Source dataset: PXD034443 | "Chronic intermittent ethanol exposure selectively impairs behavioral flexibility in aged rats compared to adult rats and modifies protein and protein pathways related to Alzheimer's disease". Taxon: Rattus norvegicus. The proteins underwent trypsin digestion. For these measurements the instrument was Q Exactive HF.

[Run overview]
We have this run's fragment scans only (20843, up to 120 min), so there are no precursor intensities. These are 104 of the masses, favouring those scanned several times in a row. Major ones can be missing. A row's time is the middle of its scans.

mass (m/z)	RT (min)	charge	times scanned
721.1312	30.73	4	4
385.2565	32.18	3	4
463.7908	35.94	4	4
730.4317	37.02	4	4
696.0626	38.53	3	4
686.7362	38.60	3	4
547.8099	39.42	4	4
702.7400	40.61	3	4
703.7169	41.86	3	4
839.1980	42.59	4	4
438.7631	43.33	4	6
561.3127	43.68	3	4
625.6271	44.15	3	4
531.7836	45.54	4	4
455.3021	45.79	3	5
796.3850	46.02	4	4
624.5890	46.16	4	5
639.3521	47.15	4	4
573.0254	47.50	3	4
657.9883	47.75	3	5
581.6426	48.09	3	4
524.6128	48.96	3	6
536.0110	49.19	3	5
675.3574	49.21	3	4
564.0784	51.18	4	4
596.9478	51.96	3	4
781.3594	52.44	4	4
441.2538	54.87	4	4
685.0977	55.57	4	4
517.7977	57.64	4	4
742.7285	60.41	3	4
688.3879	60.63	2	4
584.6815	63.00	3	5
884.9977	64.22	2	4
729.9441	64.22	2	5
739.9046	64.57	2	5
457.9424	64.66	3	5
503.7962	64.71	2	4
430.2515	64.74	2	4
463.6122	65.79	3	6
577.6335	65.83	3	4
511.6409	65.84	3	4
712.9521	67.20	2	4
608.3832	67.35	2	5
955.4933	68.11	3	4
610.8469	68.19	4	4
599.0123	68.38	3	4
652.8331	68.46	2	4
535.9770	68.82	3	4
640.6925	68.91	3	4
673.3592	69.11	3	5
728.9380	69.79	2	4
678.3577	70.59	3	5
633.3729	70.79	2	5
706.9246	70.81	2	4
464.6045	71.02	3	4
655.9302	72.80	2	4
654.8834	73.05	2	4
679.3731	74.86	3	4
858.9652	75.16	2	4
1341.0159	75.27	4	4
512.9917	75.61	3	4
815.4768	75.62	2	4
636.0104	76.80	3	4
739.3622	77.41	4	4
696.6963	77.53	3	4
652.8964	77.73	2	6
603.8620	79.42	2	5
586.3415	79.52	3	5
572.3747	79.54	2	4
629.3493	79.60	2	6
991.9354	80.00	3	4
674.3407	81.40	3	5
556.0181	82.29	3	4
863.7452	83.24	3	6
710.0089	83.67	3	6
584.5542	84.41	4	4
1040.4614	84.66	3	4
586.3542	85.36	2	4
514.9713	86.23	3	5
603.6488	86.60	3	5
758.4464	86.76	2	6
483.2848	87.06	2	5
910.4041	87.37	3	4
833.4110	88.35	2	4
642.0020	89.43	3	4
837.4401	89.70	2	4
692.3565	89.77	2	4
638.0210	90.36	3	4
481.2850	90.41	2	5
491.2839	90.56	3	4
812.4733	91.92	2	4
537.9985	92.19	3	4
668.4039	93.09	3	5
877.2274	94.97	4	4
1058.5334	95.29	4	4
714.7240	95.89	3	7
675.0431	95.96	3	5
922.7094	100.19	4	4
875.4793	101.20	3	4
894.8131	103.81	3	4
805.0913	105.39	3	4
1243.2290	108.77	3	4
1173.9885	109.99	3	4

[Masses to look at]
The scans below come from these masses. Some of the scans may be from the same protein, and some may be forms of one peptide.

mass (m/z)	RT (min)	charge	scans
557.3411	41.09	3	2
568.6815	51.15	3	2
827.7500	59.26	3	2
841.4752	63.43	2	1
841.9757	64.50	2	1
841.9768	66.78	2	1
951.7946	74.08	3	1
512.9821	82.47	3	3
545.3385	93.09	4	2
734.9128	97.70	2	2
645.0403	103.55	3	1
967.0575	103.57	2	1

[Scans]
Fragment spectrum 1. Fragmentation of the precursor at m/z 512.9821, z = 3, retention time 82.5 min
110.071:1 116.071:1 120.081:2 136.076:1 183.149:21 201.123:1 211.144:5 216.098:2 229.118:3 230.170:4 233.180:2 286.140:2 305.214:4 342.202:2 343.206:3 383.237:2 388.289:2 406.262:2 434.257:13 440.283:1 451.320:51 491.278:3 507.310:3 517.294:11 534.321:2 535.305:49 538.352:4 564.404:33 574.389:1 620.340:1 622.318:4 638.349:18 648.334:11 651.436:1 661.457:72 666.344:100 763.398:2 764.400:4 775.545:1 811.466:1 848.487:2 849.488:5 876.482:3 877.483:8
Top hit: (+304.21)-ETMPLPLK(+304.21)
Confidence in the match: almost certain
Runners-up: none in contention
Assigned peaks: 451.320 is y_1; 564.404 is y_2; 661.457 is y_3; 434.257 is b_1; 535.305 is b_2; 666.344 is b_3; 763.398 is b_4; 876.482 is b_5; 517.294 is b_2-H2O; 648.334 is b_3-H2O; 406.262 is a_1; 638.349 is a_3; 848.487 is a_5; 507.310 is prec-NH3+++; 183.149 is internal PL-CO; 211.144 is internal PL; 305.214 is tag ion

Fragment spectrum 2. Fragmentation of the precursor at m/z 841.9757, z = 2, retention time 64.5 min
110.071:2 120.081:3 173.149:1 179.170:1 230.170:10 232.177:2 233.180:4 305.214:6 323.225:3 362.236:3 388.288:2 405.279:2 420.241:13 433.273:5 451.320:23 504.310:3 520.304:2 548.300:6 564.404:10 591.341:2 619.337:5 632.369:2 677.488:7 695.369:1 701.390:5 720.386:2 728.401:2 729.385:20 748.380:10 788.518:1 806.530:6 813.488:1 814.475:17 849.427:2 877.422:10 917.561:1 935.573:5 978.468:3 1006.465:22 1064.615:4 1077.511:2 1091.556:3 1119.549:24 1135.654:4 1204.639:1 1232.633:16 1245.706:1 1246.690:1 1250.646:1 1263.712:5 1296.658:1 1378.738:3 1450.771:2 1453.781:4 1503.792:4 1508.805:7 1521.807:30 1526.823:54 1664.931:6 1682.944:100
Top hit: (+304.21)-N(+0.98)QAEEELIK(+304.21)
Confidence in the match: almost certain
Runners-up: none in contention
Assigned peaks: 451.320 is y_1; 564.404 is y_2; 677.488 is y_3; 806.530 is y_4; 935.573 is y_5; 1064.615 is y_6; 1135.654 is y_7; 1263.712 is y_8; 420.241 is b_1; 548.300 is b_2; 619.337 is b_3; 748.380 is b_4; 877.422 is b_5; 1006.465 is b_6; 1119.549 is b_7; 1232.633 is b_8; 788.518 is y_4-H2O; 917.561 is y_5-H2O; 1245.706 is y_8-H2O; 1246.690 is y_8-NH3; 520.304 is a_2; 591.341 is a_3; 720.386 is a_4; 849.427 is a_5; 978.468 is a_6; 1091.556 is a_7; 1204.639 is a_8; 1682.944 is prec; 305.214 is tag ion

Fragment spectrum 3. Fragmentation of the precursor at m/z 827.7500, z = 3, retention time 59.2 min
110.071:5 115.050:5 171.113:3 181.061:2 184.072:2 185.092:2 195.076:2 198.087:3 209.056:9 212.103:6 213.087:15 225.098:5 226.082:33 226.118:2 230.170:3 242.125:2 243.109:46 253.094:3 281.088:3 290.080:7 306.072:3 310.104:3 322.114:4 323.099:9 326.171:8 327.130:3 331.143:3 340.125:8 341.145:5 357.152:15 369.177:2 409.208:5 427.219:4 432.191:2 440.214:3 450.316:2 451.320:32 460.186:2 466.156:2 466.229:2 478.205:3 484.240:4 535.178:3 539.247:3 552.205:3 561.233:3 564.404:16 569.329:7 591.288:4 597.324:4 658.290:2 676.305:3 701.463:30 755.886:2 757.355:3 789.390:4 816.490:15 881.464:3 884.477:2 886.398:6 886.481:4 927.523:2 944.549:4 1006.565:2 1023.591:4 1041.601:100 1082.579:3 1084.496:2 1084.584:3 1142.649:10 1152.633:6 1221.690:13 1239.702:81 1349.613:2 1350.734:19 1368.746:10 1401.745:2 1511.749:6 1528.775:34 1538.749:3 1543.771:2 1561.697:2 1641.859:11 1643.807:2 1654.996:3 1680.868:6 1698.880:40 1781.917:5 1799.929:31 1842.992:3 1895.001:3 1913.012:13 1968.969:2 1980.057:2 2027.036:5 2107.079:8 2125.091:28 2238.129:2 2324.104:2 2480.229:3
Top hit: NQNPDLTGLC(+57.02)EPTPQDHIK(+304.21)
Confidence in the match: almost certain
Runners-up: none in contention
Assigned peaks: 451.320 is y_1; 564.404 is y_2; 701.463 is y_3; 816.490 is y_4; 944.549 is y_5; 1041.601 is y_6; 1142.649 is y_7; 1239.702 is y_8; 1368.746 is y_9; 1528.775 is y_10; 1641.859 is y_11; 1698.880 is y_12; 1799.929 is y_13; 1913.012 is y_14; 2125.091 is y_16; 243.109 is b_2; 357.152 is b_3; 927.523 is y_5-NH3; 1023.591 is y_6-H2O; 1221.690 is y_8-H2O; 1350.734 is y_9-H2O; 1511.749 is y_10-NH3; 755.886 is y_10-H2O++; 1680.868 is y_12-H2O; 1781.917 is y_13-H2O; 1895.001 is y_14-H2O; 2107.079 is y_16-H2O; 225.098 is b_2-H2O; 226.082 is b_2-NH3; 340.125 is b_3-NH3; 552.205 is b_5-NH3; 171.113 is internal GL; 185.092 is internal PD-CO; 212.103 is internal NP; 213.087 is internal PD; 226.118 is internal PQ; 253.094 is internal DH; 290.080 is internal C(+57.02)E; 326.171 is internal PDL; 327.130 is internal NPD; 331.143 is internal GLC(+57.02); 341.145 is internal PQD; 427.219 is internal PDLT; 432.191 is internal TGLC(+57.02); 440.214 is internal NPDL; 460.186 is internal GLC(+57.02)E; 478.205 is internal PQDH; 484.240 is internal PDLTG; 539.247 is internal PTPQD; 591.288 is internal PQDHI; 597.324 is internal PDLTGL; 676.305 is internal PTPQDH; 110.071 is imm. H

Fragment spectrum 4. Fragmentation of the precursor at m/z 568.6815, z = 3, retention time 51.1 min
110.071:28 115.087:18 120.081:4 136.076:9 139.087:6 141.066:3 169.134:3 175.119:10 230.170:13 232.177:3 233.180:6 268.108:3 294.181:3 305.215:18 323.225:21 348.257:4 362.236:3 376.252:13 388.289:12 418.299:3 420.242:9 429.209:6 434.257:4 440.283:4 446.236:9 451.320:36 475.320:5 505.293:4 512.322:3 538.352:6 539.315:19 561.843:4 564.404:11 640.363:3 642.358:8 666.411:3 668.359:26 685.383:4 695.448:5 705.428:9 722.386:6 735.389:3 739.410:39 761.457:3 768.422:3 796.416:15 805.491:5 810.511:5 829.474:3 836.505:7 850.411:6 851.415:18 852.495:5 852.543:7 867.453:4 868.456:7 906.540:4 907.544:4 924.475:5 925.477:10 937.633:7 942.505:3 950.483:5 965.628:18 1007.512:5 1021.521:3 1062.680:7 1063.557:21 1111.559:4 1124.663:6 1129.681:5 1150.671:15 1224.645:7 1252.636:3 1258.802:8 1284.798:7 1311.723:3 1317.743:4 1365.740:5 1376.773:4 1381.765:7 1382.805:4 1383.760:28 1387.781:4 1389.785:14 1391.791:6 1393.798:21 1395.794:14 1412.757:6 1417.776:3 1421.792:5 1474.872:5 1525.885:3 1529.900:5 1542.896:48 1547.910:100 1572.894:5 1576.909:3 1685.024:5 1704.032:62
Top hit: (+304.21)-DK(+304.21)LPPVPSSR
Confidence in the match: highly likely
Runners-up: none in contention
Assigned peaks: 175.119 is y_1; 446.236 is y_4; 642.358 is y_6; 739.410 is y_7; 852.495 is y_8; 1284.798 is y_9; 420.242 is b_1; 852.543 is b_2; 965.628 is b_3; 1062.680 is b_4; 1258.802 is b_6; 429.209 is y_4-NH3; 722.386 is y_7-NH3; 937.633 is a_3; 1704.032 is prec; 305.215 is tag ion

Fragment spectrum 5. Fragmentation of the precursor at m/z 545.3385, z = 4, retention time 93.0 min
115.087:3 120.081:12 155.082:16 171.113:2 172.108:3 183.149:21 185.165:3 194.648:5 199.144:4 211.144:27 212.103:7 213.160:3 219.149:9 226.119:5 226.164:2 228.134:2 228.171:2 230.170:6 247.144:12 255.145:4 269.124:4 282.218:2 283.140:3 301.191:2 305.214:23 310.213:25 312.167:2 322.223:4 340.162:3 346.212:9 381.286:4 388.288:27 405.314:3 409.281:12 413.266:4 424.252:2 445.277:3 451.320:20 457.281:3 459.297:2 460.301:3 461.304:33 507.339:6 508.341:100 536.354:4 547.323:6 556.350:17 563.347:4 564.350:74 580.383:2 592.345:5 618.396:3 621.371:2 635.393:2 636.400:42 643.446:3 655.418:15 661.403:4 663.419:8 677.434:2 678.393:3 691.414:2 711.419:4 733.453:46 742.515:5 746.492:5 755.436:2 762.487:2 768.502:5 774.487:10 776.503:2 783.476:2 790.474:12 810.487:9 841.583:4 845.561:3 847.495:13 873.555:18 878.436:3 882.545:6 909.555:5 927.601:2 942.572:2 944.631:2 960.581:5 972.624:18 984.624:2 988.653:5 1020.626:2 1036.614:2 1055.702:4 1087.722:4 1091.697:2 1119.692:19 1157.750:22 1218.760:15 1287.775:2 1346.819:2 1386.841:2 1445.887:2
Top hit: unknown

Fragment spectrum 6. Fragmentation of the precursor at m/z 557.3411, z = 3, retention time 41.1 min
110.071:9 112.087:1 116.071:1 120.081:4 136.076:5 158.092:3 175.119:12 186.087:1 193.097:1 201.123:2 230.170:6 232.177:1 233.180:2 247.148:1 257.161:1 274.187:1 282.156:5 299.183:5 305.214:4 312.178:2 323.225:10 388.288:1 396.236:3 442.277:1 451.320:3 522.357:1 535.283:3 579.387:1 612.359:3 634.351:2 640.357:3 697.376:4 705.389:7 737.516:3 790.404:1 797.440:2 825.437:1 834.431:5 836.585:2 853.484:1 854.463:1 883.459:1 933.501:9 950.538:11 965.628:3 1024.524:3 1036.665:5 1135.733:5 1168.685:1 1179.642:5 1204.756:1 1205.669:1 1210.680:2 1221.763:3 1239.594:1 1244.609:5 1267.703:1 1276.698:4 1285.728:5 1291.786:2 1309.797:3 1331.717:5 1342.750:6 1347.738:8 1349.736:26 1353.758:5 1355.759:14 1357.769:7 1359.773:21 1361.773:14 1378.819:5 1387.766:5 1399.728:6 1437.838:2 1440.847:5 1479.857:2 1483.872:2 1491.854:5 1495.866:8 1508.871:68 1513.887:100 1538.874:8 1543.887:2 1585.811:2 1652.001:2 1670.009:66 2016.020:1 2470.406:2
Top hit: (+304.21)-K(+304.21)VEAVSSSVR
Confidence in the match: highly likely
Runners-up: none in contention
Assigned peaks: 175.119 is y_1; 274.187 is y_2; 535.283 is y_5; 634.351 is y_6; 705.389 is y_7; 834.431 is y_8; 933.501 is y_9; 737.516 is b_1; 836.585 is b_2; 965.628 is b_3; 1036.665 is b_4; 1135.733 is b_5; 1309.797 is b_7; 158.092 is y_1-NH3; 257.161 is y_2-NH3; 1204.756 is b_6-H2O; 1291.786 is b_7-H2O; 1378.819 is b_8-H2O; 1670.009 is prec; 112.087 is imm. R-NH3; 305.214 is tag ion

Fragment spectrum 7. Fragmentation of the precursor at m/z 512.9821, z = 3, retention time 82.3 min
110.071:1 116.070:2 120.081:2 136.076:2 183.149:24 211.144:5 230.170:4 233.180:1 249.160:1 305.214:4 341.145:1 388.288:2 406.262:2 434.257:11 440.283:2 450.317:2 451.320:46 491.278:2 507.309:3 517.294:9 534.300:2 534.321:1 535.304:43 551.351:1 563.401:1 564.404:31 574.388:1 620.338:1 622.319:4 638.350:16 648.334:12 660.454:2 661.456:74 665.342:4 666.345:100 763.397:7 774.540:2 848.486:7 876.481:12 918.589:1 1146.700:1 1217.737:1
Same precursor as scan 1 and at about the same time. Shared peaks include scan 1's b_1, b_2, b_3, b_4, b_5, y_1, y_2 and y_3.
Top hit: (+304.21)-ETMPLPLK(+304.21)
Confidence in the match: almost certain
Runners-up: none in contention
Assigned peaks: 451.320 is y_1; 564.404 is y_2; 661.456 is y_3; 774.540 is y_4; 434.257 is b_1; 535.304 is b_2; 666.345 is b_3; 763.397 is b_4; 876.481 is b_5; 517.294 is b_2-H2O; 648.334 is b_3-H2O; 406.262 is a_1; 638.350 is a_3; 848.486 is a_5; 507.309 is prec-NH3+++; 183.149 is internal PL-CO; 211.144 is internal PL; 305.214 is tag ion

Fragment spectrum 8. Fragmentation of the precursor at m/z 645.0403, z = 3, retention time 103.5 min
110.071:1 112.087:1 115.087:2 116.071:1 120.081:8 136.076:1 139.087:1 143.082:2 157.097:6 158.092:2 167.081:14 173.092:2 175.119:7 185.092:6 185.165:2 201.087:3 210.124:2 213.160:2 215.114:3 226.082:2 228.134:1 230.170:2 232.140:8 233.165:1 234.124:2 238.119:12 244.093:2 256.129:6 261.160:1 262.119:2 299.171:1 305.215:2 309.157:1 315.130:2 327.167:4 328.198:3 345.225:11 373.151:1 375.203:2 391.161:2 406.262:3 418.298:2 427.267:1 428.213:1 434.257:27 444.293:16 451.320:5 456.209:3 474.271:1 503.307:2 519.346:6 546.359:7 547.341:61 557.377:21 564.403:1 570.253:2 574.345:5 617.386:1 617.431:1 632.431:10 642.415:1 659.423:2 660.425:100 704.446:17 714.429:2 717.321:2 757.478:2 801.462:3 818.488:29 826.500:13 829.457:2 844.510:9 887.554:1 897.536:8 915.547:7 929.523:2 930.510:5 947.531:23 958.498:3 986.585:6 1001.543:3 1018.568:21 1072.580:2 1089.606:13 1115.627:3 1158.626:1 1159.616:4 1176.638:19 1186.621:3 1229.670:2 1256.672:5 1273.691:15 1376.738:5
Top hit: (+304.21)-ELLPSAAENFLVLGR
Confidence in the match: almost certain
Runners-up: none in contention
Assigned peaks: 175.119 is y_1; 232.140 is y_2; 345.225 is y_3; 444.293 is y_4; 557.377 is y_5; 704.446 is y_6; 818.488 is y_7; 947.531 is y_8; 474.271 is y_8++; 1018.568 is y_9; 1089.606 is y_10; 1176.638 is y_11; 1273.691 is y_12; 434.257 is b_1; 547.341 is b_2; 660.425 is b_3; 757.478 is b_4; 844.510 is b_5; 915.547 is b_6; 986.585 is b_7; 1115.627 is b_8; 1229.670 is b_9; 1376.738 is b_10; 158.092 is y_1-NH3; 215.114 is y_2-NH3; 328.198 is y_3-NH3; 427.267 is y_4-NH3; 801.462 is y_7-NH3; 929.523 is y_8-H2O; 930.510 is y_8-NH3; 1001.543 is y_9-NH3; 1072.580 is y_10-NH3; 1158.626 is y_11-H2O; 1159.616 is y_11-NH3; 1256.672 is y_12-NH3; 642.415 is b_3-H2O; 826.500 is b_5-H2O; 897.536 is b_6-H2O; 406.262 is a_1; 519.346 is a_2; 632.431 is a_3; 887.554 is a_6; 115.087 is internal AA-CO; 143.082 is internal AA; 157.097 is internal PS-CO; 167.081 is internal PS-H2O; 173.092 is internal AE-CO; 185.092 is internal PS; 185.165 is internal LV-CO; 201.087 is internal AE; 213.160 is internal LV; 226.082 is internal EN-H2O; 233.165 is internal FL-CO; 234.124 is internal NF-CO; 238.119 is internal PSA-H2O; 244.093 is internal EN; 256.129 is internal PSA; 261.160 is internal FL; 262.119 is internal NF; 315.130 is internal AEN; 327.167 is internal PSAA; 373.151 is internal ENF-H2O; 375.203 is internal NFL; 391.161 is internal ENF; 456.209 is internal PSAAE; 570.253 is internal PSAAEN; 112.087 is imm. R-NH3; 120.081 is imm. F; 305.215 is tag ion

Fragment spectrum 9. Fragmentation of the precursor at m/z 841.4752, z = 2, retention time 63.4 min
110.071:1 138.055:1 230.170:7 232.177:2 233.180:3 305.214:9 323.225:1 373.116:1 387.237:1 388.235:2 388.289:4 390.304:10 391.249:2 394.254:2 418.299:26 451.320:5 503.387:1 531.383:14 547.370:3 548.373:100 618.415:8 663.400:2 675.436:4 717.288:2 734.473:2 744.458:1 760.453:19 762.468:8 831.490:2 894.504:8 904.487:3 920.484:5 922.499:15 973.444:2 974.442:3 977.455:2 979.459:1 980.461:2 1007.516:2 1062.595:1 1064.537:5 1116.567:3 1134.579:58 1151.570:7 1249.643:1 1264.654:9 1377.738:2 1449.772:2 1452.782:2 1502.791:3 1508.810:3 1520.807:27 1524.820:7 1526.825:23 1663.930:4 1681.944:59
Top hit: (+304.21)-ILSGSC(+57.02)PDPK(+304.21)
Confidence in the match: almost certain
Runners-up: none in contention
Assigned peaks: 451.320 is y_1; 548.373 is y_2; 663.400 is y_3; 760.453 is y_4; 920.484 is y_5; 1007.516 is y_6; 1064.537 is y_7; 1151.570 is y_8; 1264.654 is y_9; 418.299 is b_1; 531.383 is b_2; 618.415 is b_3; 675.436 is b_4; 762.468 is b_5; 922.499 is b_6; 1134.579 is b_8; 744.458 is b_5-H2O; 904.487 is b_6-H2O; 1116.567 is b_8-H2O; 390.304 is a_1; 503.387 is a_2; 734.473 is a_5; 894.504 is a_6; 1681.944 is prec; 373.116 is internal C(+57.02)PD; 305.214 is tag ion

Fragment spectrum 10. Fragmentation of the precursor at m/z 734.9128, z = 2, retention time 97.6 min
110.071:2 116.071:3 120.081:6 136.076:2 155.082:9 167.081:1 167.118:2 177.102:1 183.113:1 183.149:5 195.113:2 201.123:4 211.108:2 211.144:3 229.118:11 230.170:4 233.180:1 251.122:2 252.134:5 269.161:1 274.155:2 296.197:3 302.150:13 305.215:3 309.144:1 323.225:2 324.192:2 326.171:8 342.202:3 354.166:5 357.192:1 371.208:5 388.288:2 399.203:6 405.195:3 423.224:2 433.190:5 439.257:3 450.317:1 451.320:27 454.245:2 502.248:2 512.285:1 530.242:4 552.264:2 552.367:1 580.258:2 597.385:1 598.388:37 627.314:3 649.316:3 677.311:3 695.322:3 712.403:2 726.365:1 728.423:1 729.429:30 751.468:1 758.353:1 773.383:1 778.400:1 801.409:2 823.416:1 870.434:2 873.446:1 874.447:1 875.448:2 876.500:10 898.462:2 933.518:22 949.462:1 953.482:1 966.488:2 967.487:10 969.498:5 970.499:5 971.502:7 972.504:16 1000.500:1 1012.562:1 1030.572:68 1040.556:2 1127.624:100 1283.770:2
Top hit: LDLPPGFMFK(+304.21)
Confidence in the match: almost certain
Runners-up: none in contention
Assigned peaks: 451.320 is y_1; 598.388 is y_2; 729.429 is y_3; 876.500 is y_4; 933.518 is y_5; 1030.572 is y_6; 1127.624 is y_7; 229.118 is b_2; 342.202 is b_3; 439.257 is b_4; 712.403 is y_3-NH3; 211.108 is b_2-H2O; 324.192 is b_3-H2O; 1000.500 is b_9-H2O; 201.123 is a_2; 155.082 is internal PG; 167.118 is internal PP-CO; 183.149 is internal LP-CO; 195.113 is internal PP; 211.144 is internal LP; 252.134 is internal PPG; 302.150 is internal PGF; 326.171 is internal DLP; 399.203 is internal PPGF; 423.224 is internal DLPP; 433.190 is internal PGFM; 530.242 is internal PPGFM; 580.258 is internal PGFMF; 677.311 is internal PPGFMF; 120.081 is imm. F; 305.215 is tag ion

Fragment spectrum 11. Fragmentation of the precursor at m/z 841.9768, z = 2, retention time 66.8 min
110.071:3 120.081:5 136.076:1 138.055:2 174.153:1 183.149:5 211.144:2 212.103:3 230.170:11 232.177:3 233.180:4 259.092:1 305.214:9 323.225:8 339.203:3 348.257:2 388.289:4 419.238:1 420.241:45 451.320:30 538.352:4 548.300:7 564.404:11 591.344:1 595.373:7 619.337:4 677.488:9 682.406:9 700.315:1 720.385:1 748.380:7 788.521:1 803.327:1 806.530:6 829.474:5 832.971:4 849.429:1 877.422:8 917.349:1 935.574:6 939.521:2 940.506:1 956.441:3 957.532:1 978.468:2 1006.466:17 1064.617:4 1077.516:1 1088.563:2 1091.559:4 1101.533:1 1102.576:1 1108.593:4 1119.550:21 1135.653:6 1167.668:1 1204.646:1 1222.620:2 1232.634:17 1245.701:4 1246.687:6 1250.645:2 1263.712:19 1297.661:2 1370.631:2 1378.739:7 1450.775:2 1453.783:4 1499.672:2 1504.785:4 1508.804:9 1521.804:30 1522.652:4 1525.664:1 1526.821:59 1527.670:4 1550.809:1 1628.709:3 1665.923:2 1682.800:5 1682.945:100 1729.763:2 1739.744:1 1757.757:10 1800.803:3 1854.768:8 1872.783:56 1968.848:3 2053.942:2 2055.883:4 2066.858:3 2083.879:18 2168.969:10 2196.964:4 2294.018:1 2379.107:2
The same precursor as scan 2, but 2 min later. Shared peaks include that scan's y_1, y_2, y_3, y_4, y_5, y_6, y_7 and y_8.
Top hit: (+304.21)-N(+0.98)QAEEELIK(+304.21)
Confidence in the match: almost certain
Runners-up: none in contention
Assigned peaks: 451.320 is y_1; 564.404 is y_2; 677.488 is y_3; 806.530 is y_4; 935.574 is y_5; 1064.617 is y_6; 1135.653 is y_7; 1263.712 is y_8; 420.241 is b_1; 548.300 is b_2; 619.337 is b_3; 748.380 is b_4; 877.422 is b_5; 1006.466 is b_6; 1119.550 is b_7; 1232.634 is b_8; 788.521 is y_4-H2O; 1245.701 is y_8-H2O; 1246.687 is y_8-NH3; 1101.533 is b_7-H2O; 591.344 is a_3; 720.385 is a_4; 849.429 is a_5; 978.468 is a_6; 1091.559 is a_7; 1204.646 is a_8; 832.971 is prec-H2O++; 1682.945 is prec; 305.214 is tag ion

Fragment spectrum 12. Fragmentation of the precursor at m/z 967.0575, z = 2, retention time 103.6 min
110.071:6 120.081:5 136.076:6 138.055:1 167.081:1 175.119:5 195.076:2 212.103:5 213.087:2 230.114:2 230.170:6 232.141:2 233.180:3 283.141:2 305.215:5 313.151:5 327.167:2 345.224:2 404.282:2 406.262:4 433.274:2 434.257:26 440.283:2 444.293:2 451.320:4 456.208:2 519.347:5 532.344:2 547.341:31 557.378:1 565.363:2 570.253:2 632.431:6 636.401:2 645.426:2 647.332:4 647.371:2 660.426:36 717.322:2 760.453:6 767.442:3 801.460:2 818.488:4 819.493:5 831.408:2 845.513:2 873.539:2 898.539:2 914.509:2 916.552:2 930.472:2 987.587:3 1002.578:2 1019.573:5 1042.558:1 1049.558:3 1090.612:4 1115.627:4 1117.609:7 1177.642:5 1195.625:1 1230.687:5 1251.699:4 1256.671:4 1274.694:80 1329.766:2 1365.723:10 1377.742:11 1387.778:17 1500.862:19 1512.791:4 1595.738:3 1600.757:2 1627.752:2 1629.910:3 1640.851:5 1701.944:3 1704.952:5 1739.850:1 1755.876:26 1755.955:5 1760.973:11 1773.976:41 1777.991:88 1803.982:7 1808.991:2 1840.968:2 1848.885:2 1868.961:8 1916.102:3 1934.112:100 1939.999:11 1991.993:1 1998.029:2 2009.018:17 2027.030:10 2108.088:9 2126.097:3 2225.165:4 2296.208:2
The same neutral mass as scan 8, at another charge and at about the same time. The peaks in common include that scan's b_3, b_8, y_1, y_2, y_3, y_4, y_5 and y_7.
Top hit: (+304.21)-ELLPSAAENFLVLGR
Confidence in the match: almost certain
Runners-up: none in contention
Assigned peaks: 175.119 is y_1; 232.141 is y_2; 345.224 is y_3; 444.293 is y_4; 557.378 is y_5; 818.488 is y_7; 434.257 is b_1; 547.341 is b_2; 660.426 is b_3; 1115.627 is b_8; 801.460 is y_7-NH3; 1256.671 is y_12-NH3; 406.262 is a_1; 519.347 is a_2; 632.431 is a_3; 120.081 is imm. F; 305.215 is tag ion

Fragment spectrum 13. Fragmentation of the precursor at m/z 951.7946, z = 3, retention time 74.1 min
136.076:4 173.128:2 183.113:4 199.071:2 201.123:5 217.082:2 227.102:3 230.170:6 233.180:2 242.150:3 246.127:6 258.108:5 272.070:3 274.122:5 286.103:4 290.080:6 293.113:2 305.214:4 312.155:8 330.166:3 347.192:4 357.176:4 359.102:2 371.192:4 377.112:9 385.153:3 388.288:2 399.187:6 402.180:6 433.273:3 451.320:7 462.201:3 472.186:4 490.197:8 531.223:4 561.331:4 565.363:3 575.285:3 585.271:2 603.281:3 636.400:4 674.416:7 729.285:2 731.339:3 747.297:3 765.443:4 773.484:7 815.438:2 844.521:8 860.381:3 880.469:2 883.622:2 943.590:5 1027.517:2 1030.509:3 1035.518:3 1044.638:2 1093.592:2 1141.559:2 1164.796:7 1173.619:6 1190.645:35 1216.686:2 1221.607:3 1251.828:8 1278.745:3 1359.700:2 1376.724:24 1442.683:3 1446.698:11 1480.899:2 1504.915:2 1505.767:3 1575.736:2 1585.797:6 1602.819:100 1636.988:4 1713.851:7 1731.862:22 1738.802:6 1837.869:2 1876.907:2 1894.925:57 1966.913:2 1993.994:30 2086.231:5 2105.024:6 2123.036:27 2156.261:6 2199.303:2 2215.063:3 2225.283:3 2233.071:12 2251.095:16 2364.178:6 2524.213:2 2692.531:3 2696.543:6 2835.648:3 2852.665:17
Top hit: LSEC(+57.02)LQEVYEPEWPGRDEANK(+304.21)
Confidence in the match: almost certain
Runners-up: none in contention
Assigned peaks: 451.320 is y_1; 565.363 is y_2; 636.400 is y_3; 765.443 is y_4; 880.469 is y_5; 1093.592 is y_7; 1190.645 is y_8; 1376.724 is y_9; 1505.767 is y_10; 1602.819 is y_11; 1731.862 is y_12; 1894.925 is y_13; 1993.994 is y_14; 2123.036 is y_15; 2251.095 is y_16; 2364.178 is y_17; 2524.213 is y_18; 201.123 is b_2; 330.166 is b_3; 490.197 is b_4; 603.281 is b_5; 731.339 is b_6; 860.381 is b_7; 1173.619 is y_8-NH3; 1359.700 is y_9-NH3; 1585.797 is y_11-NH3; 1713.851 is y_12-H2O; 1876.907 is y_13-H2O; 2105.024 is y_15-H2O; 2233.071 is y_16-H2O; 183.113 is b_2-H2O; 312.155 is b_3-H2O; 472.186 is b_4-H2O; 585.271 is b_5-H2O; 173.128 is a_2; 462.201 is a_4; 575.285 is a_5; 199.071 is internal SE-H2O; 217.082 is internal SE; 227.102 is internal EP; 242.150 is internal LQ; 246.127 is internal C(+57.02)L-CO; 258.108 is internal QE; 272.070 is internal EC(+57.02)-H2O; 274.122 is internal C(+57.02)L; 290.080 is internal EC(+57.02); 293.113 is internal YE; 357.176 is internal QEV; 359.102 is internal SEC(+57.02)-H2O; 371.192 is internal LQE; 377.112 is internal SEC(+57.02); 402.180 is internal C(+57.02)LQ; 531.223 is internal EC(+57.02)LQ; 136.076 is imm. Y; 305.214 is tag ion

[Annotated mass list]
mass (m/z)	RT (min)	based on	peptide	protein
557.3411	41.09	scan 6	(+304.21)-K(+304.21)VEAVSSSVR	Vcpip1
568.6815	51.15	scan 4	(+304.21)-DK(+304.21)LPPVPSSR	Cbl
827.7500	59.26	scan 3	NQNPDLTGLC(+57.02)EPTPQDHIK(+304.21)	Cbl
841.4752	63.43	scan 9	(+304.21)-ILSGSC(+57.02)PDPK(+304.21)	Vcpip1
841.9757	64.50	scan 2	(+304.21)-N(+0.98)QAEEELIK(+304.21)	Bin1
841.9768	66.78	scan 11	(+304.21)-N(+0.98)QAEEELIK(+304.21)	Bin1
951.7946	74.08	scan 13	LSEC(+57.02)LQEVYEPEWPGRDEANK(+304.21)	Bin1
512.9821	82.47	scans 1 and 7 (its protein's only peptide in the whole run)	(+304.21)-ETMPLPLK(+304.21)	Rgs7bp (rests on one peptide)
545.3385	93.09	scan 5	no label	-
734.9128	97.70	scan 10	LDLPPGFMFK(+304.21)	Bin1
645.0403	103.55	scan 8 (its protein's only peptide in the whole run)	(+304.21)-ELLPSAAENFLVLGR	Iqcb1 (rests on one peptide)
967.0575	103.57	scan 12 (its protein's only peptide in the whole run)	(+304.21)-ELLPSAAENFLVLGR	Iqcb1 (rests on one peptide)

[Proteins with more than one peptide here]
- Scans 2, 10, 11 and 13: 3 peptides of Myc box-dependent-interacting protein 1 (Bin1, O08839). These scans cover residues 82-102, 203-211 and 510-519 of its 588 residues.
- Scans 3 and 4: 2 peptides of E3 ubiquitin-protein ligase CBL (Cbl, A0A8I6G3R2). These scans cover residues 343-361 and 575-584 of its 914 residues.
- Scans 6 and 9: 2 peptides of Deubiquitinating protein VCPIP1 (Vcpip1, Q8CF97). These scans cover residues 43-52 and 1139-1148 of its 1221 residues.